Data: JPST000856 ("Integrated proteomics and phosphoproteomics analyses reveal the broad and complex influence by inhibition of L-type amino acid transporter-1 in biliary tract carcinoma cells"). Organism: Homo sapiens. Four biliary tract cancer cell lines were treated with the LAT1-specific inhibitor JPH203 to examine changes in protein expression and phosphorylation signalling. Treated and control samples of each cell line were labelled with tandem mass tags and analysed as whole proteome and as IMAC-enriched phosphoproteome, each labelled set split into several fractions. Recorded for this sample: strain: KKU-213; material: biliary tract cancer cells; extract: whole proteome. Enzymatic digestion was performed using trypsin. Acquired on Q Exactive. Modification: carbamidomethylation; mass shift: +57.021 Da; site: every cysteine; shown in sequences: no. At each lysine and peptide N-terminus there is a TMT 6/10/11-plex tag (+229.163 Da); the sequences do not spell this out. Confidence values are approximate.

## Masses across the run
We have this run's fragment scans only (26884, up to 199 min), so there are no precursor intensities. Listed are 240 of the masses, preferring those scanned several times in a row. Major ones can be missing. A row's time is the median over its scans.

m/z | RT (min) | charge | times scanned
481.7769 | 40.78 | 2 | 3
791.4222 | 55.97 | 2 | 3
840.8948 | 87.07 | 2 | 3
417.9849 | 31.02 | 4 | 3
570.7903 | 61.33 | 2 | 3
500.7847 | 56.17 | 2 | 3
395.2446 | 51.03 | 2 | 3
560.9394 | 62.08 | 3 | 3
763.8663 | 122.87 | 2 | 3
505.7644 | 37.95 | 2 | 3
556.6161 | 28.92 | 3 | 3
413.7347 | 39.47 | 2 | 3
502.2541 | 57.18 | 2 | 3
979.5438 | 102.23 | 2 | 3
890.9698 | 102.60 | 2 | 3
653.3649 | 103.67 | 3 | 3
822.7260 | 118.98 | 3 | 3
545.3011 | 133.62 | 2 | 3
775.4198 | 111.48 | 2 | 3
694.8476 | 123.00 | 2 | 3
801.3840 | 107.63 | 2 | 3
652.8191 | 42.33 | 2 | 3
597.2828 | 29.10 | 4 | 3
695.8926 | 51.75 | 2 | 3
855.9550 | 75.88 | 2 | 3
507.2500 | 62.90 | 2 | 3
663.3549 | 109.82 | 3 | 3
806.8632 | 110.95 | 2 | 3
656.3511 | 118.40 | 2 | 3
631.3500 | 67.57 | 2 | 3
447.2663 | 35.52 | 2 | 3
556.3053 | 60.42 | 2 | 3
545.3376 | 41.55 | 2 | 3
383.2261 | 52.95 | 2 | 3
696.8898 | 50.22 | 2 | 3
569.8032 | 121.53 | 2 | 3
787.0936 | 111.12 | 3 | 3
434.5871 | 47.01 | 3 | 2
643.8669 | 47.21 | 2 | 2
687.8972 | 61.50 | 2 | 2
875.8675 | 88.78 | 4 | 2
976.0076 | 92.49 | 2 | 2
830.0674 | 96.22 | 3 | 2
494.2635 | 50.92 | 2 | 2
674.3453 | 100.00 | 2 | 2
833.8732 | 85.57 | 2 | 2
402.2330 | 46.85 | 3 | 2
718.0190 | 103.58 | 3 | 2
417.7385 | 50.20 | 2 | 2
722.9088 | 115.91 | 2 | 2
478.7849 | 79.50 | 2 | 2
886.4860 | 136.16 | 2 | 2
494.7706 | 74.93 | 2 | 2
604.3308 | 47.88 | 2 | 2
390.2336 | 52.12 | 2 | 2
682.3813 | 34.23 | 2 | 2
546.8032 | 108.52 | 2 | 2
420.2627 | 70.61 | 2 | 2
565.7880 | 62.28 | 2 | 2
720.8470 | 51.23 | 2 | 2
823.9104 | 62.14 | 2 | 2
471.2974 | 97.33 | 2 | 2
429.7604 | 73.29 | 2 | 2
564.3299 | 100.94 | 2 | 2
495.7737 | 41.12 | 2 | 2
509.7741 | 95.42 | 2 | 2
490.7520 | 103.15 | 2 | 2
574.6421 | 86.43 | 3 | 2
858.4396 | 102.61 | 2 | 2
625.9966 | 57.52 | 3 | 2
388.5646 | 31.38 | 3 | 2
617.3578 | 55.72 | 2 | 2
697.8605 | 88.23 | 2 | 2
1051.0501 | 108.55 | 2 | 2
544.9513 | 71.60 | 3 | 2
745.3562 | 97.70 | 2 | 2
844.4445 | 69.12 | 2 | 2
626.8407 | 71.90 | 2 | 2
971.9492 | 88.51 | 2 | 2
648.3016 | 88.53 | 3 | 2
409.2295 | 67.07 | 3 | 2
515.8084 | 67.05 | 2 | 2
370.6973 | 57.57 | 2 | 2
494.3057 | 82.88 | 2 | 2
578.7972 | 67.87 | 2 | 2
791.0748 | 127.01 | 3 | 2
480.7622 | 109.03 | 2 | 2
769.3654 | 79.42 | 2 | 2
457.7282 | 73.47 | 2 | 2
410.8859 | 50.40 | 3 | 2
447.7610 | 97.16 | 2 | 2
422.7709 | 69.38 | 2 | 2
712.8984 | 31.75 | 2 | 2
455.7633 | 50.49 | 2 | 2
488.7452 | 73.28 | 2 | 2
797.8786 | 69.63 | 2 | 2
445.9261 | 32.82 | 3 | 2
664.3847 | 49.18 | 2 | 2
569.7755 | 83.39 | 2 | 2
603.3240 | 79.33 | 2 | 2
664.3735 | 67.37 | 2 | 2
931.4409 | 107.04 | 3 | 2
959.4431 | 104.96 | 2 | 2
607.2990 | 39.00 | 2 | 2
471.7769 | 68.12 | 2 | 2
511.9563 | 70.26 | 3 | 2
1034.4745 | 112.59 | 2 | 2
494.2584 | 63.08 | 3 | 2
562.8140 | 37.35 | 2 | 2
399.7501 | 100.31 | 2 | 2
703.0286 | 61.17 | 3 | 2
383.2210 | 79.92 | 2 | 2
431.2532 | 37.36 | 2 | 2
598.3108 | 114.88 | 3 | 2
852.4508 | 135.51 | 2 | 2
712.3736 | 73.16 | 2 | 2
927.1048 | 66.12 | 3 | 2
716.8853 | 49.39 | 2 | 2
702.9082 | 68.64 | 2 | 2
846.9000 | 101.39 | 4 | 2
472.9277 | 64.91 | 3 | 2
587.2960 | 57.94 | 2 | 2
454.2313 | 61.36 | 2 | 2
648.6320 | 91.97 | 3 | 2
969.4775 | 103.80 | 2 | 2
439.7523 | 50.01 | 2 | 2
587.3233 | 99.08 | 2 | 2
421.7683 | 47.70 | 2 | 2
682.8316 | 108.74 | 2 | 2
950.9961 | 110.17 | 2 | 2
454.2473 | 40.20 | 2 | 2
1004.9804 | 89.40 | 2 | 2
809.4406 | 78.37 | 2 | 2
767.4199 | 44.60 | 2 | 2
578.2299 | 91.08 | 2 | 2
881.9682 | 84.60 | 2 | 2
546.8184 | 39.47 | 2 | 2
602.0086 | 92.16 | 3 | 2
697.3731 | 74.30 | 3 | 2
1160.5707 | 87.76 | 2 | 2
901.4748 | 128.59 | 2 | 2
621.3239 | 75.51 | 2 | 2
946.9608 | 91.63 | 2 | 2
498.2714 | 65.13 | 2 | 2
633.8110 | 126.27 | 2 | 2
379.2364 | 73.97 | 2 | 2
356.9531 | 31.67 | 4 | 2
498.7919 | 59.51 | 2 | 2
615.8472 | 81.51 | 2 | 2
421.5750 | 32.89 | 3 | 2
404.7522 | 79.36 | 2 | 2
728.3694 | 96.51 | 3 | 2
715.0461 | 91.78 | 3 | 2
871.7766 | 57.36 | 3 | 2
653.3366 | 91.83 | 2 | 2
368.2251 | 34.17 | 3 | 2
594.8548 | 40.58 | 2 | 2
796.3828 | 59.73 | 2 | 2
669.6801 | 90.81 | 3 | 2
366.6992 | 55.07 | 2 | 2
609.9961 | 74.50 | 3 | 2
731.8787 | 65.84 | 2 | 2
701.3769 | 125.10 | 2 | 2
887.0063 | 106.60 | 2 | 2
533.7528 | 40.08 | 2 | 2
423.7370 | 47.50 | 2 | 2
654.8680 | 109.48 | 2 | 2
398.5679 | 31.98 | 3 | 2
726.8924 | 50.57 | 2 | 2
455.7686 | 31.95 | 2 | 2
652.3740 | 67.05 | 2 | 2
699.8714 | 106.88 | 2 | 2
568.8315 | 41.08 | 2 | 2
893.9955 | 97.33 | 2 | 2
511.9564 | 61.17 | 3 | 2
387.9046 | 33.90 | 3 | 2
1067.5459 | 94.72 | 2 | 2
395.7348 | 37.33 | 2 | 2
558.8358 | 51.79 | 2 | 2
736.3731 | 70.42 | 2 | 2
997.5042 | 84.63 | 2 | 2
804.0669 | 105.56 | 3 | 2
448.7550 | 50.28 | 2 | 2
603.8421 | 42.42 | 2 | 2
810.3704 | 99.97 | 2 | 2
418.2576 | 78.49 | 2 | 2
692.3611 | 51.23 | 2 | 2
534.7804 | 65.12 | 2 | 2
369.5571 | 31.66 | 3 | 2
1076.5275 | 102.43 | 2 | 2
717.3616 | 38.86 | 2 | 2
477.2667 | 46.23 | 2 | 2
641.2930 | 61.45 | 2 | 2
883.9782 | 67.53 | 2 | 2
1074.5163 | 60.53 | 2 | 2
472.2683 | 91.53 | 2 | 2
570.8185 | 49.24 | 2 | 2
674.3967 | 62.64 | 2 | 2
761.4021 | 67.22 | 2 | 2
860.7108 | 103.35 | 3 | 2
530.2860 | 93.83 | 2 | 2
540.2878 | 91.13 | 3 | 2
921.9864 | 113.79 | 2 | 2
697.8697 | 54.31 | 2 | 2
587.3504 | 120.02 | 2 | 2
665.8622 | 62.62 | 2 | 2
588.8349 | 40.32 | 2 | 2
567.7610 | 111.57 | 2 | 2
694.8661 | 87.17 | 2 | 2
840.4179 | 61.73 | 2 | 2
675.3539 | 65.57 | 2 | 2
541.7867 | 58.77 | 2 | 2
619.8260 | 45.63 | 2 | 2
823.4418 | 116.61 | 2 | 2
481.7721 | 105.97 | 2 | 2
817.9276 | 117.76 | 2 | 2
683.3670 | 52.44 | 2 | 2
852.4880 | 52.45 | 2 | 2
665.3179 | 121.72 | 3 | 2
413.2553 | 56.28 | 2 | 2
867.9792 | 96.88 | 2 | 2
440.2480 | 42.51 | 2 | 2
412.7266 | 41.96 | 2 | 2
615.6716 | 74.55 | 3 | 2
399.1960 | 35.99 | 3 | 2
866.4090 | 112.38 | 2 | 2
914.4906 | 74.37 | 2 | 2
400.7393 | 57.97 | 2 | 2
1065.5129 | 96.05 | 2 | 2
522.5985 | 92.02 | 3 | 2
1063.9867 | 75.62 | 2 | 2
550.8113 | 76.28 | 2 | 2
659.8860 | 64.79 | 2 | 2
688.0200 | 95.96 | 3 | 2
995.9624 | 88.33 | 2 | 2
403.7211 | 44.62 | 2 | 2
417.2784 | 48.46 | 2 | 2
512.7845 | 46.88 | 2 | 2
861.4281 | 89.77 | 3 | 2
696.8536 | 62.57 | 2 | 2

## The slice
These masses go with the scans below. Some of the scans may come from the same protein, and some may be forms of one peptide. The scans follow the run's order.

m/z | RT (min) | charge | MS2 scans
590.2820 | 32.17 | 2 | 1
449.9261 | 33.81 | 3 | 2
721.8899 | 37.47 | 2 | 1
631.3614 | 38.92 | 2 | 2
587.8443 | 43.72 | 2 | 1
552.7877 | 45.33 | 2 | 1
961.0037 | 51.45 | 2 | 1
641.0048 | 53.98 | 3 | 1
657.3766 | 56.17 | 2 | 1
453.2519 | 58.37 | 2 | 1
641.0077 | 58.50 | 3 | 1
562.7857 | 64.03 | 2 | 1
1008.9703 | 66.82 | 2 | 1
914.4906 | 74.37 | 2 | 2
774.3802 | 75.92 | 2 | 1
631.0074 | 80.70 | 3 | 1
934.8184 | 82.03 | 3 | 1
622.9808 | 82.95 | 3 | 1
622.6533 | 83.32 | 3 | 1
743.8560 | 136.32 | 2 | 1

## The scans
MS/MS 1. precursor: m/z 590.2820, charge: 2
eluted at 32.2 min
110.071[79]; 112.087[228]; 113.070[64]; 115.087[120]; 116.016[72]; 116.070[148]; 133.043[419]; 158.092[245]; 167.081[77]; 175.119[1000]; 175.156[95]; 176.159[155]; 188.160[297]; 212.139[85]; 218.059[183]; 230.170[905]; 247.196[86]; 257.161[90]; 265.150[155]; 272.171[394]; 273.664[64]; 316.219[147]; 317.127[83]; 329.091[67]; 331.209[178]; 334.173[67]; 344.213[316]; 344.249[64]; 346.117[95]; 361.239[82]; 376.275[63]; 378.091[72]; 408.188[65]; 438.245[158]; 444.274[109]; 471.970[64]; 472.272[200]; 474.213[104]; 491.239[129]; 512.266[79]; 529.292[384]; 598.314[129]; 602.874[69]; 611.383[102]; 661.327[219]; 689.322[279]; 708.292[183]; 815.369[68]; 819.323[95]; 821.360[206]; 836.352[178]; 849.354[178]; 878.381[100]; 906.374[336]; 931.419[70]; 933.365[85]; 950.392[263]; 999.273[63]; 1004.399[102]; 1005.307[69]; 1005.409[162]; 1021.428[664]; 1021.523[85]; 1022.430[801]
Candidate sequences:
1) NQGCCGVR (confidence 99%)
Source protein: Cell division cycle-associated 7-like protein (CDCA7L, Q96GN5)
What each peak is: 175.12 = y1, 230.17 = cleaved tag, 133.04 = immonium C(cam), 529.29 = b3, 906.37 = b6, 344.21 = b1, 689.32 = b4, 158.09 = y1-NH3, 112.09 = immonium R-NH3, 661.33 = a4, 821.36 = a5, 472.27 = b2, 708.29 = y6, 836.35 = y7, 331.21 = y3, 849.35 = b5, 316.22 = a1, 491.24 = y4, 444.27 = a2, 474.21 = y4-NH3, 878.38 = a6, 819.32 = y7-NH3, 346.12 = int(QGC), 257.16 = y2-NH3, 317.13 = int(CGV), 512.27 = b3-NH3, 378.09 = int(GCC)

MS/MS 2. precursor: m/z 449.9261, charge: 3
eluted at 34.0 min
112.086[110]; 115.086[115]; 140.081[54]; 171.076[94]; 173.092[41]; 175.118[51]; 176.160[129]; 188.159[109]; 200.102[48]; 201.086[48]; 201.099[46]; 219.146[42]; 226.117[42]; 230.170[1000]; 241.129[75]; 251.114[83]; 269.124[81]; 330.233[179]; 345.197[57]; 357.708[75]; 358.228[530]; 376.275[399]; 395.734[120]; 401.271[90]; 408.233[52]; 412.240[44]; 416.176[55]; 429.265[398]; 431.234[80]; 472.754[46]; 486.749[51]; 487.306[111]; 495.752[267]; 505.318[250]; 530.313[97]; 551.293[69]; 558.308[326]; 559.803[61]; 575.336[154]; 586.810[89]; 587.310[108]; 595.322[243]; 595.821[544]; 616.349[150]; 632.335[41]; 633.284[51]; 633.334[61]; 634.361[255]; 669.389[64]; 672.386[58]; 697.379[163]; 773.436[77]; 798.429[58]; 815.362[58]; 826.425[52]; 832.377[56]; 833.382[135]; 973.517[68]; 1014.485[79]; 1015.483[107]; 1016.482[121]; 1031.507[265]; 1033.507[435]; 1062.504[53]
Candidate sequences:
1) QAEREEK (confidence 99%)
Source protein: Small nuclear ribonucleoprotein-associated proteins B and B' (SNRPB, P14678)
What each peak is: 230.17 = cleaved tag, 358.23 = b1, 376.28 = y1, 429.27 = b2, 558.31 = b3, 634.36 = y3, 505.32 = y2, 330.23 = a1, 697.38 = b4-NH3, 616.35 = y3-H2O, 395.73 = y4++, 487.31 = y2-H2O, 112.09 = immonium R-NH3, 530.31 = a3, 401.27 = a2, 773.44 = y4-NH3, 357.71 = b4++, 973.52 = y6-NH3, 826.43 = b5-NH3, 486.75 = b6++, 412.24 = b2-NH3

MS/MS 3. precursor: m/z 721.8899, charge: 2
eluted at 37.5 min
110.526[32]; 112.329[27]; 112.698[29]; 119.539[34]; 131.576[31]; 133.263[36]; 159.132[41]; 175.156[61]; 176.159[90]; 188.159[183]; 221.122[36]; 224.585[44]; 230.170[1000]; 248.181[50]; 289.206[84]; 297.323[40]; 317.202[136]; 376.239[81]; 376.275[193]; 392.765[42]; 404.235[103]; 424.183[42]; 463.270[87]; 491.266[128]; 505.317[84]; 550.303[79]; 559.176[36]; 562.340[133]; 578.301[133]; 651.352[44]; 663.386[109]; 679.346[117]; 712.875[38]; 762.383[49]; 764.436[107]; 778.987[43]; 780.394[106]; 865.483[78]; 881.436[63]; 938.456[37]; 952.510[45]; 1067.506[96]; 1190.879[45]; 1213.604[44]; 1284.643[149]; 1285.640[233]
Candidate sequences:
1) SSSSTTTGEK (confidence 99%)
Source protein: AT-rich interactive domain-containing protein 1B (ARID1B, Q8NFD5)
What each peak is: 230.17 = cleaved tag, 376.28 = y1, 317.20 = b1, 578.30 = b4, 562.34 = y3, 491.27 = b3, 679.35 = b5, 663.39 = y4, 764.44 = y5, 780.39 = b6, 404.24 = b2, 1067.51 = b9, 463.27 = a3, 505.32 = y2, 289.21 = a1, 376.24 = a2, 550.30 = a4, 865.48 = y6, 881.44 = b7, 762.38 = b6-H2O, 952.51 = y7, 651.35 = a5, 938.46 = b8

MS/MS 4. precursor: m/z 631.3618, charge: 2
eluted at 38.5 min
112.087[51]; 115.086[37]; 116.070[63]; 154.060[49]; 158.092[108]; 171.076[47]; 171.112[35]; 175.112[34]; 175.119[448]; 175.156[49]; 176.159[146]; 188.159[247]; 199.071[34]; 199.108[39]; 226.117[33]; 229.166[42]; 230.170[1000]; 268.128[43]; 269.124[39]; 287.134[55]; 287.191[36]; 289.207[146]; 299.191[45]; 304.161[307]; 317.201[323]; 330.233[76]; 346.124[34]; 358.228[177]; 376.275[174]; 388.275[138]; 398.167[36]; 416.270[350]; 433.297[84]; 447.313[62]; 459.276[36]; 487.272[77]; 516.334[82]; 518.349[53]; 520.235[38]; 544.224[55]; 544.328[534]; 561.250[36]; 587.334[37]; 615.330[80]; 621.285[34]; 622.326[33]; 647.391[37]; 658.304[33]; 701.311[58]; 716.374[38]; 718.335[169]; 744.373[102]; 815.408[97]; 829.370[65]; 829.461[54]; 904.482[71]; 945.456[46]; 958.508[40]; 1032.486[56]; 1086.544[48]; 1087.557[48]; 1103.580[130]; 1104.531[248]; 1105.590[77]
Candidate sequences:
1) QEQEAAK (confidence 99%)
Source protein: Cysteine--tRNA ligase, cytoplasmic (CARS1, P49589)
What each peak is: 230.17 = cleaved tag, 358.23 = b1, 376.28 = y1, 744.37 = b4, 815.41 = b5, 615.33 = b3, 487.27 = b2, 330.23 = a1, 447.31 = y2, 518.35 = y3, 716.37 = a4, 587.33 = a3, 647.39 = y4, 459.28 = a2

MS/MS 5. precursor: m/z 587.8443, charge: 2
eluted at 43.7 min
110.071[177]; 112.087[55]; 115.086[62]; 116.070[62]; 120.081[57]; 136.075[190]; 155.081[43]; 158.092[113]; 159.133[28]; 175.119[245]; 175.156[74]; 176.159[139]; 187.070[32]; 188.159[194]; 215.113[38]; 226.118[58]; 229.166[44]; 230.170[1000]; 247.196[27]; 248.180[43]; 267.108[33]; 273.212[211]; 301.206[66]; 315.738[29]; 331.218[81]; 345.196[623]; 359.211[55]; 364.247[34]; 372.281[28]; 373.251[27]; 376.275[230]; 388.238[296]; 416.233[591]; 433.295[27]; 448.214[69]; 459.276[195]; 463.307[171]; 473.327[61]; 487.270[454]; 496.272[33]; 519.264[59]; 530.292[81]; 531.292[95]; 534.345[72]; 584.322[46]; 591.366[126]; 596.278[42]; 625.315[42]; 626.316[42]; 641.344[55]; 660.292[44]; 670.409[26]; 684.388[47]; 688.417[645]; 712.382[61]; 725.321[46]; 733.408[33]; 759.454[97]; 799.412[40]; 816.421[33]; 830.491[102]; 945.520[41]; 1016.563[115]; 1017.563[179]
Candidate sequences:
1) DAAPGASK (confidence 99%)
Source protein: Cyclic GMP-AMP synthase (CGAS, Q8N884)
What each peak is: 230.17 = cleaved tag, 688.42 = y5, 345.20 = b1, 416.23 = b2, 487.27 = b3, 388.24 = a2, 376.28 = y1, 459.28 = a3, 463.31 = y2, 591.37 = y4, 830.49 = y7, 759.45 = y6, 534.35 = y3, 712.38 = b6, 226.12 = int(APG), 641.34 = b5, 684.39 = a6, 584.32 = b4, 155.08 = int(PG), 799.41 = b7, 670.41 = y5-H2O

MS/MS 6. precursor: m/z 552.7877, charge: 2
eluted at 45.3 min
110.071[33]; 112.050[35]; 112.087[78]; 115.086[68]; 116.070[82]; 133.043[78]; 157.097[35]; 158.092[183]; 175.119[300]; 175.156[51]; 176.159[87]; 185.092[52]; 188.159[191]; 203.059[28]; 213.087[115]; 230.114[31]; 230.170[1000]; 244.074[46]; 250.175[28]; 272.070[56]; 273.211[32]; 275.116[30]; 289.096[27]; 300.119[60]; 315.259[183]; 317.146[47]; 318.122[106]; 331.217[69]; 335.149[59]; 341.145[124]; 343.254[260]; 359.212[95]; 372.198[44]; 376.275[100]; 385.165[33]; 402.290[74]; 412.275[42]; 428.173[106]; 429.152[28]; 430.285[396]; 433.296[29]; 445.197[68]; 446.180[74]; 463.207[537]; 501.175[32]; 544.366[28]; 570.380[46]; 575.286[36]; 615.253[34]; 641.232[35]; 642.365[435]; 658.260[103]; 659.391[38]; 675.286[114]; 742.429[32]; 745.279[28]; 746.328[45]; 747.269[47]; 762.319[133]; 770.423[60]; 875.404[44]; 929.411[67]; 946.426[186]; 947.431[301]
Candidate sequences:
1) LSPDQCR (confidence 99%)
Source protein: Acylamino-acid-releasing enzyme (APEH, P13798)
What each peak is: 230.17 = cleaved tag, 463.21 = y3, 642.37 = b4, 430.29 = b2, 175.12 = y1, 343.25 = b1, 315.26 = a1, 158.09 = y1-NH3, 762.32 = y6, 341.15 = int(PDQ), 213.09 = int(PD), 675.29 = y5, 318.12 = y2-NH3, 658.26 = y5-NH3, 133.04 = immonium C(cam), 112.09 = immonium R-NH3, 402.29 = a2, 446.18 = y3-NH3, 445.20 = y3-H2O, 300.12 = int(SPD), 770.42 = b5, 335.15 = y2, 185.09 = int(SP), 412.28 = b2-H2O, 157.10 = int(SP-CO), 742.43 = a5, 501.18 = int(PDQC), 289.10 = int(QC)

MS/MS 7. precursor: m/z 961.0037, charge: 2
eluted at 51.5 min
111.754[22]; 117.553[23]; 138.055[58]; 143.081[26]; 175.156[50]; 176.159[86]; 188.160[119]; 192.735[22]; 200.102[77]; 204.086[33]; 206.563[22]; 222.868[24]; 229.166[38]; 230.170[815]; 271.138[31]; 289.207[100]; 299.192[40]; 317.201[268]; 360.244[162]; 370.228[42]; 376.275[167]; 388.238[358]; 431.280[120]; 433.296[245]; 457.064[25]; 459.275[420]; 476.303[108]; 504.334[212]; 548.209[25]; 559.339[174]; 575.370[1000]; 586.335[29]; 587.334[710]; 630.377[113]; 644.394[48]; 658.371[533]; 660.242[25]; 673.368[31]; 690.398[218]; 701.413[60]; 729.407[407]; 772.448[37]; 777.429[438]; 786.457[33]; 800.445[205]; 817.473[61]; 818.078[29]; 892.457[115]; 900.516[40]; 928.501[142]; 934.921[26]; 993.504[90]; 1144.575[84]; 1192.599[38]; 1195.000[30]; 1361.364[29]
Candidate sequences:
1) SAAQAAAQTN(deam)SN(deam)AAGK (confidence 99%)
Source protein: SERPINE1 mRNA-binding protein 1 (SERBP1, Q8NC51)
What each peak is: 575.37 = y4, 230.17 = cleaved tag, 587.33 = b4, 658.37 = b5, 777.43 = y6, 459.28 = b3, 729.41 = b6, 388.24 = b2, 317.20 = b1, 433.30 = y2, 690.40 = y5, 504.33 = y3, 800.45 = b7, 559.34 = a4, 376.28 = y1, 360.24 = a2, 928.50 = b8, 431.28 = a3, 892.46 = y7, 630.38 = a5, 289.21 = a1, 993.50 = y8, 1144.58 = b10, 200.10 = int(AQ), 701.41 = a6, 370.23 = b2-H2O, 1192.60 = y10, 772.45 = a7, 673.37 = y5-NH3, 271.14 = int(AAQ), 143.08 = int(AA)

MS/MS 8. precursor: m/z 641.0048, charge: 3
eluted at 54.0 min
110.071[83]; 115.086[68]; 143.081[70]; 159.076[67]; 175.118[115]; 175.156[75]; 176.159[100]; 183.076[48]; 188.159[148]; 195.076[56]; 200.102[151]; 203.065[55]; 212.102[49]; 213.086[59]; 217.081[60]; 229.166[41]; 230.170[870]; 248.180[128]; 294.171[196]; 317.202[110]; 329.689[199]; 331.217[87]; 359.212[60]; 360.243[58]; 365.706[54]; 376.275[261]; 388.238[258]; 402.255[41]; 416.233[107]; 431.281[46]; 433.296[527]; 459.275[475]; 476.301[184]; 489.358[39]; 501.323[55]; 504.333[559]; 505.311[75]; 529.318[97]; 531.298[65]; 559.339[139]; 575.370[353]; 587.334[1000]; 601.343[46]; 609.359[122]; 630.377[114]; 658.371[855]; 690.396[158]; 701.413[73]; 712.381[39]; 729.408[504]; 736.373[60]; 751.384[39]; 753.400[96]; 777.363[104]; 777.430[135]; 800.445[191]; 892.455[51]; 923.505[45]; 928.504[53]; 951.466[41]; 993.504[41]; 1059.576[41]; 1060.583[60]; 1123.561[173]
The same neutral mass as scan 7, at another charge, but 3 min later. Shared peaks include that scan's y1, y2, y3, y4, y5, y6, y7 and y8.
Candidate sequences:
1) SAAQAAAQTN(deam)SN(deam)AAGK (confidence 99%)
Source protein: SERPINE1 mRNA-binding protein 1 (SERBP1, Q8NC51)
What each peak is: 587.33 = b4, 230.17 = cleaved tag, 658.37 = b5, 504.33 = y3, 433.30 = y2, 729.41 = b6, 459.28 = b3, 575.37 = y4, 376.28 = y1, 388.24 = b2, 800.45 = b7, 690.40 = y5, 200.10 = int(AQ), 559.34 = a4, 777.43 = y6, 630.38 = a5, 317.20 = b1, 701.41 = a6, 143.08 = int(AA), 115.09 = int(AA-CO), 217.08 = int(TN(deam)), 360.24 = a2, 203.07 = int(N(deam)S), 928.50 = b8, 892.46 = y7, 431.28 = a3, 993.50 = y8, 712.38 = b6-NH3

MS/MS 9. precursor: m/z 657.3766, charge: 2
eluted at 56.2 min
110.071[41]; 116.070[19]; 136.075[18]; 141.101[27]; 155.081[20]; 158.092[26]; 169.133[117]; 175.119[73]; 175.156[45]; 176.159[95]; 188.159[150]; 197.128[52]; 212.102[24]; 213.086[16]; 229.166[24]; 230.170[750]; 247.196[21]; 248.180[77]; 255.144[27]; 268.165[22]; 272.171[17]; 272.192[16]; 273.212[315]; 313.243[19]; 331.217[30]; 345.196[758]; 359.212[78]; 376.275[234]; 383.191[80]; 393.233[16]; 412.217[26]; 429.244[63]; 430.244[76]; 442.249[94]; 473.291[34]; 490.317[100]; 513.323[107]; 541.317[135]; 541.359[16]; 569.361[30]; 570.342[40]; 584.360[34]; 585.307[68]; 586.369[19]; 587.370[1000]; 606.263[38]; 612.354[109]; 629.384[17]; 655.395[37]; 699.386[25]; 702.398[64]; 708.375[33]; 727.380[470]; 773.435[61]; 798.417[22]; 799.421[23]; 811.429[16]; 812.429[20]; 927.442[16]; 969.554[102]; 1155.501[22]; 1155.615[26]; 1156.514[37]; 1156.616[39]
Candidate sequences:
1) DPVADPNK (confidence 99%)
Source protein: Nicotinamide phosphoribosyltransferase (NAMPT, P43490)
What each peak is: 587.37 = y3, 345.20 = b1, 230.17 = cleaved tag, 727.38 = b5, 376.28 = y1, 541.32 = b3, 169.13 = int(PV-CO), 612.35 = b4, 513.32 = a3, 969.55 = y7, 490.32 = y2, 442.25 = b2, 383.19 = int(PVAD), 702.40 = y4, 773.44 = y5, 197.13 = int(PV), 570.34 = y3-NH3, 584.36 = a4, 473.29 = y2-NH3, 569.36 = y3-H2O, 699.39 = a5, 212.10 = int(PN), 268.17 = int(PVA), 213.09 = int(DP)

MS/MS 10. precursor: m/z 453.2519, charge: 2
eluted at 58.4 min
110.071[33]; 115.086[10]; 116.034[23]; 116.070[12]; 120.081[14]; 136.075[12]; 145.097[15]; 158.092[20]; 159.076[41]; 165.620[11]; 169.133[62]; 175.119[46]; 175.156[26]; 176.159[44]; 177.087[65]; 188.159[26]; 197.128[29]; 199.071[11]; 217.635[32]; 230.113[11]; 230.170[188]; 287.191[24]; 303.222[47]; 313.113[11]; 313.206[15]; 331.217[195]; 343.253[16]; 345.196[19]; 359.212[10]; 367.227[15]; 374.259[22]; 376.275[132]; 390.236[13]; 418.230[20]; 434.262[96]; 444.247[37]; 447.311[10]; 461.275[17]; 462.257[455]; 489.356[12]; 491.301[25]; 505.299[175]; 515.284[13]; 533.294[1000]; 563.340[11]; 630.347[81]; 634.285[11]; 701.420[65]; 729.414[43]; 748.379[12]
Candidate sequences:
1) TMAPVAS (confidence 90%)
Source protein: Replication factor C subunit 2 (RFC2, P35250)
What each peak is: 533.29 = b3, 462.26 = b2, 331.22 = b1, 230.17 = cleaved tag, 505.30 = a3, 434.26 = a2, 630.35 = b4, 701.42 = a5, 177.09 = y2, 169.13 = int(PV-CO), 303.22 = a1, 729.41 = b5, 159.08 = y2-H2O, 444.25 = y5, 197.13 = int(PV), 515.28 = b3-H2O

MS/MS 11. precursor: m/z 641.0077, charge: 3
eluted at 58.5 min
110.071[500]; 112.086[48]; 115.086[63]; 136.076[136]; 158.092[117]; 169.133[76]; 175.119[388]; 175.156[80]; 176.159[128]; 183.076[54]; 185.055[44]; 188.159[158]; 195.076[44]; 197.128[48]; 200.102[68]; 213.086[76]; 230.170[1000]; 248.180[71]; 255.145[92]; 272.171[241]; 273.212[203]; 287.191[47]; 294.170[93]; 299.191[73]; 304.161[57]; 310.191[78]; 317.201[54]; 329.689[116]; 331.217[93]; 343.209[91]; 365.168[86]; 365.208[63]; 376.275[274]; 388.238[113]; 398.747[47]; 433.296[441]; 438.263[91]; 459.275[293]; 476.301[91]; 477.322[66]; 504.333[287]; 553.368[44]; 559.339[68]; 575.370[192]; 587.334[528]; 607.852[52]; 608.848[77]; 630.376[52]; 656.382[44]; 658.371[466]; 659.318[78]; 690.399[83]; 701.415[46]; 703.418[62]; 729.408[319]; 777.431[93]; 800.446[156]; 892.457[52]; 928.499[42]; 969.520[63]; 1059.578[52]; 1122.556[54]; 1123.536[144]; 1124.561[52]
The same neutral mass as scan 7, at another charge, but 7 min later. Shared peaks include scan 7's b8, y1, y2, y3, y4, y5, y6 and y7.
Candidate sequences:
1) SAAQAAAQTN(deam)SN(deam)AAGK (confidence 95%)
Source protein: SERPINE1 mRNA-binding protein 1 (SERBP1, Q8NC51)
What each peak is: 230.17 = cleaved tag, 587.33 = b4, 658.37 = b5, 433.30 = y2, 729.41 = b6, 459.28 = b3, 504.33 = y3, 376.28 = y1, 575.37 = y4, 800.45 = b7, 388.24 = b2, 777.43 = y6, 690.40 = y5, 200.10 = int(AAG), 559.34 = a4, 317.20 = b1, 630.38 = a5, 892.46 = y7, 701.42 = a6, 928.50 = b8

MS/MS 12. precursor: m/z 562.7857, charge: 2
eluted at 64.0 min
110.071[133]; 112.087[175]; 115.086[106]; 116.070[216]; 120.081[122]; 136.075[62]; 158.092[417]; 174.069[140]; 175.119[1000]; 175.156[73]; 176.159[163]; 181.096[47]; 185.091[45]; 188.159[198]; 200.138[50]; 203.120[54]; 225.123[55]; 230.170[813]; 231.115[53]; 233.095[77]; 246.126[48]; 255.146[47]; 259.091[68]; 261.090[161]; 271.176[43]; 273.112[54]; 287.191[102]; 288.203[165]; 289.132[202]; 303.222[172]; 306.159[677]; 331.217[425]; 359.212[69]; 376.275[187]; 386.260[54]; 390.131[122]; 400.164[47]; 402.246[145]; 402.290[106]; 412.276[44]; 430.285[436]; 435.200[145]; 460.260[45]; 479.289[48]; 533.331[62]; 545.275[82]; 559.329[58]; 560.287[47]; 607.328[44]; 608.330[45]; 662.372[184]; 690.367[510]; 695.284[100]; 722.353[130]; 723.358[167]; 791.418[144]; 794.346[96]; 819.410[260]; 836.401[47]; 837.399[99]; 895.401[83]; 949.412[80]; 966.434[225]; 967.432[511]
Candidate sequences:
1) TVMEEMR (confidence 95%)
Source protein: Cysteine--tRNA ligase, cytoplasmic (CARS1, P49589)
What each peak is: 175.12 = y1, 230.17 = cleaved tag, 306.16 = y2, 690.37 = b4, 430.29 = b2, 331.22 = b1, 158.09 = y1-NH3, 819.41 = b5, 289.13 = y2-NH3, 662.37 = a4, 112.09 = immonium R-NH3, 303.22 = a1, 261.09 = int(ME), 435.20 = y3, 791.42 = a5, 390.13 = int(MEE), 402.29 = a2, 695.28 = y5, 794.35 = y6, 233.10 = int(ME-CO), 259.09 = int(EE), 533.33 = a3, 203.12 = int(VM-CO), 231.12 = int(VM), 412.28 = b2-H2O

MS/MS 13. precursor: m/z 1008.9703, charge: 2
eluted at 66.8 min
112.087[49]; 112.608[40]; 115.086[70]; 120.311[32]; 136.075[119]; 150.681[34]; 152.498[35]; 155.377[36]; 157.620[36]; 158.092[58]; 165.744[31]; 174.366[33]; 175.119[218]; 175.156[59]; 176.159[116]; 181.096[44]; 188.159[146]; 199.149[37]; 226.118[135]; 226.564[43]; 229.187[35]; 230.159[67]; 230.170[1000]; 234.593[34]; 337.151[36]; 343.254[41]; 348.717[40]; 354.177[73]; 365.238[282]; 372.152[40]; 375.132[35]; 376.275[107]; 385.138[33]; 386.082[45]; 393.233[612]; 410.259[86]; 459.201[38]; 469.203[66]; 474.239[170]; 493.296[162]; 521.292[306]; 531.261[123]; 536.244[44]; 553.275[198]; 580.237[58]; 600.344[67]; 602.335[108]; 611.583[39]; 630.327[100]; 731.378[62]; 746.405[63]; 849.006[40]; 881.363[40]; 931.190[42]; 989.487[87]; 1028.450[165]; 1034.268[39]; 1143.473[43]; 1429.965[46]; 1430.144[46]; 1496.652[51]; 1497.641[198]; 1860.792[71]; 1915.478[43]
Candidate sequences:
1) YQPQQDMSQEGYGTR (confidence 85%)
Source protein: AT-rich interactive domain-containing protein 1B (ARID1B, Q8NFD5)
What each peak is: 230.17 = cleaved tag, 393.23 = b1, 521.29 = b2, 365.24 = a1, 175.12 = y1, 553.28 = y5, 1028.45 = y9, 493.30 = a2, 136.08 = immonium Y, 989.49 = b6, 354.18 = int(QPQ), 469.20 = int(PQQD), 746.41 = b4, 158.09 = y1-NH3, 1496.65 = y13, 112.09 = immonium R-NH3, 536.24 = y5-NH3, 1143.47 = y10, 372.15 = int(QQD), 375.13 = int(QDM)

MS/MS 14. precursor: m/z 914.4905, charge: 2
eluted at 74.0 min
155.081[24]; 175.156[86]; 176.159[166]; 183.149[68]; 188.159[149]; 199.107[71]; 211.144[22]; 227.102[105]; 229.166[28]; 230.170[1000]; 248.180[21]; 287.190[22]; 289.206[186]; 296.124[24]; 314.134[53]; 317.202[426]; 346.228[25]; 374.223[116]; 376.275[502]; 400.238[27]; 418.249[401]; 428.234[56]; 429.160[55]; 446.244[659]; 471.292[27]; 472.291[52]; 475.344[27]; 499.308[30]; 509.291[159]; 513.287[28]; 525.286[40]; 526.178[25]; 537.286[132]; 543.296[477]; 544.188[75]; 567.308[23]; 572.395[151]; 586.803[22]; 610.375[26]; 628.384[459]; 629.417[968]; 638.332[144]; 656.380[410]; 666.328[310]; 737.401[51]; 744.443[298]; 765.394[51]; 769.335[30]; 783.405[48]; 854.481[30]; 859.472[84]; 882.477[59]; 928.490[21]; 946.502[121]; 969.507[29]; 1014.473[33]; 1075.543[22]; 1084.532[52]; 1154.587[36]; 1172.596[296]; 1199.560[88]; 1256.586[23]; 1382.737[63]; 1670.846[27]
Candidate sequences:
1) SEPIPESN(deam)DGPVK (confidence 99%)
Source protein: Protein disulfide-isomerase A3 (PDIA3, P30101)
What each peak is: 230.17 = cleaved tag, 629.42 = y4, 446.24 = b2, 376.28 = y1, 543.30 = b3, 628.38 = a4, 317.20 = b1, 656.38 = b4, 418.25 = a2, 744.44 = y5, 1172.60 = y9, 289.21 = a1, 572.40 = y3, 946.50 = y7, 227.10 = int(EP), 1199.56 = b9, 859.47 = y6, 544.19 = int(PESN(deam)D), 199.11 = int(EP-CO), 183.15 = int(PI-CO), 1382.74 = y11, 882.48 = b6, 428.23 = b2-H2O, 429.16 = int(PESN(deam)), 314.13 = int(PES), 1084.53 = b8, 525.29 = b3-H2O, 1154.59 = y9-H2O, 854.48 = a6, 969.51 = b7, 475.34 = y2, 296.12 = int(PES-H2O), 155.08 = int(GP), 1256.59 = b10, 586.80 = y9++, 1075.54 = y8, 211.14 = int(PI), 928.49 = y7-H2O

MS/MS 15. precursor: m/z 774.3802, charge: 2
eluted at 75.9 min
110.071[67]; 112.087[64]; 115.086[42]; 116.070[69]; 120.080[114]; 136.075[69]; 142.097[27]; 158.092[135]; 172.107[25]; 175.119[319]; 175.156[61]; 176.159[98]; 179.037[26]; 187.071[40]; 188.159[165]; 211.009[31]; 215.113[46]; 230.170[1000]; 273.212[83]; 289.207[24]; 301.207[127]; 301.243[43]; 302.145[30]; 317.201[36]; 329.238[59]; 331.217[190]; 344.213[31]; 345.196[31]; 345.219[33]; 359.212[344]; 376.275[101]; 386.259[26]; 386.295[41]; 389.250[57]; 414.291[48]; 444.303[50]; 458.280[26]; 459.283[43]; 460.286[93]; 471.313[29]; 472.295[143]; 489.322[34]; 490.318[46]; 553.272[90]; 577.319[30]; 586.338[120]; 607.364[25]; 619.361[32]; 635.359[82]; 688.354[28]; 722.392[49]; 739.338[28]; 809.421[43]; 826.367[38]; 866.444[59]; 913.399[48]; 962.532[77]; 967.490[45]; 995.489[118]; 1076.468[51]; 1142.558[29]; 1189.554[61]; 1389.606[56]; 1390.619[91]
Candidate sequences:
1) ELYSSGEFSSGR (confidence 99%)
Source protein: Integrator complex subunit 4 (INTS4, Q96HW7)
What each peak is: 230.17 = cleaved tag, 359.21 = b1, 175.12 = y1, 331.22 = a1, 472.30 = b2, 158.09 = y1-NH3, 995.49 = b7, 120.08 = immonium F, 553.27 = y5, 635.36 = b3, 136.08 = immonium Y, 112.09 = immonium R-NH3, 1189.55 = y11, 866.44 = b6, 1076.47 = y10, 444.30 = a2, 722.39 = b4, 913.40 = y9, 215.11 = y2-NH3, 967.49 = a7, 809.42 = b5, 187.07 = int(GE), 826.37 = y8, 302.15 = y3-NH3, 1142.56 = b8, 739.34 = y7, 607.36 = a3

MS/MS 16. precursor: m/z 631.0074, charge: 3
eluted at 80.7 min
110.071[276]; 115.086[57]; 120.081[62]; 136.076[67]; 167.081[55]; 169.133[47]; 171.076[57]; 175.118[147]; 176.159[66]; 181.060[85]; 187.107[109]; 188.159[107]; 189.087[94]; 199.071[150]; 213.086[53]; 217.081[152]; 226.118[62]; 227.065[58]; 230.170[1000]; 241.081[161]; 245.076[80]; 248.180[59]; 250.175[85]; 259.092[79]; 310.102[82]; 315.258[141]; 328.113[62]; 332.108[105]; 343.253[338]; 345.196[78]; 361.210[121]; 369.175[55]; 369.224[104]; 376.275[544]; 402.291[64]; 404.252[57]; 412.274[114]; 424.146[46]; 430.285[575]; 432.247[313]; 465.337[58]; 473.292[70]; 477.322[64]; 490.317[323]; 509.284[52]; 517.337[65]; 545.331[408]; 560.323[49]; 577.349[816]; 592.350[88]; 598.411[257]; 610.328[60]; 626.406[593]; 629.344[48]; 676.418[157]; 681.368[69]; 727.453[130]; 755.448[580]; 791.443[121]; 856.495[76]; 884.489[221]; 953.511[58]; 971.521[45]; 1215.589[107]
Candidate sequences:
1) ISPVEESEDVSNK (confidence 99%)
Source protein: Syndecan-4 (SDC4, P31431)
What each peak is: 230.17 = cleaved tag, 577.35 = y3, 626.41 = b4, 755.45 = b5, 430.29 = b2, 376.28 = y1, 343.25 = b1, 490.32 = y2, 598.41 = a4, 884.49 = b6, 241.08 = int(EE-H2O), 676.42 = y4, 217.08 = int(ES), 199.07 = int(ES-H2O), 315.26 = a1, 727.45 = a5, 791.44 = y5, 412.27 = b2-H2O, 187.11 = int(VS), 1215.59 = b9, 332.11 = int(SED), 189.09 = int(ES-CO), 245.08 = int(ED), 259.09 = int(EE), 856.50 = a6, 473.29 = y2-NH3, 402.29 = a2, 953.51 = b7-H2O, 227.07 = int(ED-H2O), 560.32 = y3-NH3, 971.52 = b7

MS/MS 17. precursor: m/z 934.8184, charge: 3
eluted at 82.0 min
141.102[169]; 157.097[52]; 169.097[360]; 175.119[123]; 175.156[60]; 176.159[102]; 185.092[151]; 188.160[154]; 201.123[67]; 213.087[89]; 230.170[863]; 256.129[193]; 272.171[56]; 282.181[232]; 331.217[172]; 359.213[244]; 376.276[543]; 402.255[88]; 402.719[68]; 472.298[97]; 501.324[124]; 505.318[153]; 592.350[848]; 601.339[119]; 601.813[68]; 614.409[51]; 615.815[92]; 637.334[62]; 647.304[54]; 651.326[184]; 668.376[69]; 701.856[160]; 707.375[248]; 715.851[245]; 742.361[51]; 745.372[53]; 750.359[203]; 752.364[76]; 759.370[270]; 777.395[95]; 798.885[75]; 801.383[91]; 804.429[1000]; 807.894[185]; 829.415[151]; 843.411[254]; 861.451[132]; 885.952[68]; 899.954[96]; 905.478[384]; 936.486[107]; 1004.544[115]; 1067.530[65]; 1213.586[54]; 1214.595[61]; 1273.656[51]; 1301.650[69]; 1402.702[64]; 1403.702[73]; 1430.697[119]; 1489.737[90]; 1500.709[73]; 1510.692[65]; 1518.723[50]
Candidate sequences:
1) ELEREESGAAESPALVTPDSEK (confidence 99%)
Source protein: Protein KTI12 homolog (KTI12, Q96EK9)
What each peak is: 804.43 = y5, 230.17 = cleaved tag, 592.35 = y3, 376.28 = y1, 905.48 = y6, 169.10 = int(PA), 759.37 = b12++, 843.41 = b14++, 707.38 = y4, 715.85 = b11++, 359.21 = b1, 282.18 = int(PAL), 750.36 = b12-H2O++, 256.13 = int(SPA), 807.89 = b13++, 651.33 = b10++, 331.22 = a1, 141.10 = int(PA-CO), 505.32 = y2, 185.09 = int(SP), 1430.70 = b11, 601.34 = b3, 1004.54 = y7, 472.30 = b2, 899.95 = b15++, 615.82 = b9++, 213.09 = int(PD), 798.89 = b13-H2O++, 1403.70 = a11 isotope, 1500.71 = b12-NH3, 1301.65 = b10, 402.72 = y5++, 885.95 = y16-NH3++, 201.12 = int(VT), 1402.70 = a11, 1214.60 = b9-NH3 isotope, 1213.59 = b9-NH3, 157.10 = int(SP-CO), 1273.66 = a10
Probably mixed in: EYETLAMPEGSQAGR (2+, m/z 934.45): 175.12 = y1, 752.36 = b4, 801.38 = y8, 936.49 = b6, 1067.53 = b7

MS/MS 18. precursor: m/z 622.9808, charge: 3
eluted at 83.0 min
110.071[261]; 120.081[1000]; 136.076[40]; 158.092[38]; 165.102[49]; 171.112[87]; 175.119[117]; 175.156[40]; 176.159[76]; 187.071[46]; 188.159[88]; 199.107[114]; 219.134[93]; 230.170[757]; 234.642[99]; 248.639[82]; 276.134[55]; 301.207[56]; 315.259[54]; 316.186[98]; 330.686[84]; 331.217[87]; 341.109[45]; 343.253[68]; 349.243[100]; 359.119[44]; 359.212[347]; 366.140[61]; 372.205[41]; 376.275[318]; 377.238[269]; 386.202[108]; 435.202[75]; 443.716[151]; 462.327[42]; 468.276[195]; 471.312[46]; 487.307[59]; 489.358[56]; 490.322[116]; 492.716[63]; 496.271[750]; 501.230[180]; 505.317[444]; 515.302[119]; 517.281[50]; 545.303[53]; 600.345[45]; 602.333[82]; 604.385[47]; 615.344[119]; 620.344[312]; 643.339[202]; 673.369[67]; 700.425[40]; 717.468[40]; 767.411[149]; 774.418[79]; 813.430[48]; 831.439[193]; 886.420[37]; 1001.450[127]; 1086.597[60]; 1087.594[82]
Candidate sequences:
1) EHFQDDVFN(deam)EK (confidence 99%)
Source protein: Nicotinamide phosphoribosyltransferase (NAMPT, P43490)
What each peak is: 120.08 = immonium F, 230.17 = cleaved tag, 496.27 = b2, 505.32 = y2, 359.21 = b1, 376.28 = y1, 620.34 = y3, 110.07 = immonium H, 643.34 = b3, 468.28 = a2, 501.23 = b6++, 443.72 = b5++, 767.41 = y4, 1001.45 = b6, 615.34 = a3, 386.20 = b4++, 331.22 = a1, 248.64 = b2++, 602.33 = y3-H2O, 435.20 = b5-NH3++, 492.72 = b6-NH3++, 487.31 = y2-H2O, 276.13 = int(FQ), 359.12 = int(QDD), 886.42 = b5

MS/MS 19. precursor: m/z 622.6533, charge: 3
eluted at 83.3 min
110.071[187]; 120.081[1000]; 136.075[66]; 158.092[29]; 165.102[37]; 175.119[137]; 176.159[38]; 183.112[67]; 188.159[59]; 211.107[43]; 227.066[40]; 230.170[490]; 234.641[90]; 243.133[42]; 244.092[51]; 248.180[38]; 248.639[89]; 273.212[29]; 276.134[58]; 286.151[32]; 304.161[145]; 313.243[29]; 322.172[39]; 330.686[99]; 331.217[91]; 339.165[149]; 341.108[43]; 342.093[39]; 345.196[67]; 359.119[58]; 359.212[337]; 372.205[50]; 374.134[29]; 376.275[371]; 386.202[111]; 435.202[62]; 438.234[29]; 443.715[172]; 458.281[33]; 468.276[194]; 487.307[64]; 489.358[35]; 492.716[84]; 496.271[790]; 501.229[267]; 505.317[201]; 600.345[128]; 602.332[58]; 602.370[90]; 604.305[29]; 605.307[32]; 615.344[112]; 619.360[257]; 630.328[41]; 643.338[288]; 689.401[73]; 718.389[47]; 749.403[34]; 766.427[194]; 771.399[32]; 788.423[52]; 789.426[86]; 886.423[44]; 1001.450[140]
Against scan 18, the neutral mass is about 0.98 Da lighter. Recurring here: that scan's b3, b4++, b5, b5++, b6, b6++, y1 and y2. Shifted by that mass: scan 18's y3 to 619.36, y4 to 766.43.
Candidate sequences:
1) EHFQDDVFNEK (confidence 99%)
Source protein: Nicotinamide phosphoribosyltransferase (NAMPT, P43490)
What each peak is: 120.08 = immonium F, 496.27 = b2, 230.17 = cleaved tag, 376.28 = y1, 359.21 = b1, 643.34 = b3, 501.23 = b6++, 619.36 = y3, 505.32 = y2, 468.28 = a2, 766.43 = y4, 110.07 = immonium H, 443.72 = b5++, 1001.45 = b6, 615.34 = a3, 386.20 = b4++, 331.22 = a1, 248.64 = b2++, 492.72 = b6-NH3++, 487.31 = y2-H2O, 435.20 = b5-NH3++, 276.13 = int(FQ), 602.33 = y3-NH3, 359.12 = int(QDD), 244.09 = int(QD), 886.42 = b5, 322.17 = b3++, 749.40 = y4-NH3, 771.40 = b4

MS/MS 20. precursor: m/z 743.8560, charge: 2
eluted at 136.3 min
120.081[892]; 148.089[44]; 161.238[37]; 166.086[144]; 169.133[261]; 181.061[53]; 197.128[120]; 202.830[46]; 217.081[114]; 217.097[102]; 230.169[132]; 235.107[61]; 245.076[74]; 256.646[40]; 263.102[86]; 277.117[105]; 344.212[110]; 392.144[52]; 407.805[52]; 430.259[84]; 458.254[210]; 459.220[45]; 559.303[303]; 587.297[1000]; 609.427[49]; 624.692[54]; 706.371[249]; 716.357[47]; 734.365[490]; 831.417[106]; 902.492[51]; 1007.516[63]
Candidate sequences:
1) NNEFPVFDEF (confidence 99%)
Source protein: Cyclic GMP-AMP synthase (CGAS, Q8N884)
What each peak is: 587.30 = b3, 120.08 = immonium F, 734.37 = b4, 559.30 = a3, 169.13 = int(PV-CO), 706.37 = a4, 458.25 = b2, 166.09 = y1, 230.17 = cleaved tag, 197.13 = int(PV), 217.08 = int(DE-CO), 344.21 = b1, 831.42 = b5, 277.12 = y2-H2O, 263.10 = int(FD), 430.26 = a2, 245.08 = int(DE), 235.11 = int(FD-CO), 392.14 = y3-H2O, 716.36 = b4-H2O, 459.22 = int(PVFD)

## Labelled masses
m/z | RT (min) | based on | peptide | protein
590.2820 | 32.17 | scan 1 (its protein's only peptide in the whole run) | NQGCCGVR | CDCA7L (rests on one peptide)
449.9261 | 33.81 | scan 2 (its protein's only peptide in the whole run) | QAEREEK | SNRPB (rests on one peptide)
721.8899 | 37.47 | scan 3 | SSSSTTTGEK | ARID1B
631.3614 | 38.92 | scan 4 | QEQEAAK | CARS1
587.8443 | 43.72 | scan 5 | DAAPGASK | CGAS
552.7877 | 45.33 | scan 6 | LSPDQCR | APEH
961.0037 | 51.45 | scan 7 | SAAQAAAQTN(deam)SN(deam)AAGK | SERBP1
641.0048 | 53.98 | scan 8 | SAAQAAAQTN(deam)SN(deam)AAGK | SERBP1
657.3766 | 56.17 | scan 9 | DPVADPNK | NAMPT
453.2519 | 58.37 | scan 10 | TMAPVAS | RFC2
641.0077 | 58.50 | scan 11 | SAAQAAAQTN(deam)SN(deam)AAGK | SERBP1
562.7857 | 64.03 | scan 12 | TVMEEMR | CARS1
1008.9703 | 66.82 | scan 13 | YQPQQDMSQEGYGTR | ARID1B
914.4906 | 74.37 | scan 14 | SEPIPESN(deam)DGPVK | PDIA3
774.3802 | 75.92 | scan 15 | ELYSSGEFSSGR | INTS4
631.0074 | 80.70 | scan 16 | ISPVEESEDVSNK | SDC4
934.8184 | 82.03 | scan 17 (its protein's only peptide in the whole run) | ELEREESGAAESPALVTPDSEK | KTI12 (rests on one peptide)
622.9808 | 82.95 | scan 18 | EHFQDDVFN(deam)EK | NAMPT
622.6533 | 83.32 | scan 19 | EHFQDDVFNEK | NAMPT
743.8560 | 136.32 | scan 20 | NNEFPVFDEF | CGAS

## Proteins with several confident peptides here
- Scans 3 and 13: 2 peptides of AT-rich interactive domain-containing protein 1B (ARID1B, Q8NFD5). These scans cover residues 708-722 and 1117-1126 of its 2319 residues.
- Scans 4 and 12: 2 peptides of Cysteine--tRNA ligase, cytoplasmic (CARS1, P49589). These scans cover residues 513-519 and 673-679 of its 748 residues.
- Scans 5 and 20: 2 peptides of Cyclic GMP-AMP synthase (CGAS, Q8N884). These scans cover residues 157-164 and 513-522 of its 522 residues.
- Scans 9, 18 and 19: 2 peptides of Nicotinamide phosphoribosyltransferase (NAMPT, P43490). These scans cover residues 89-99 and 416-423 of its 491 residues.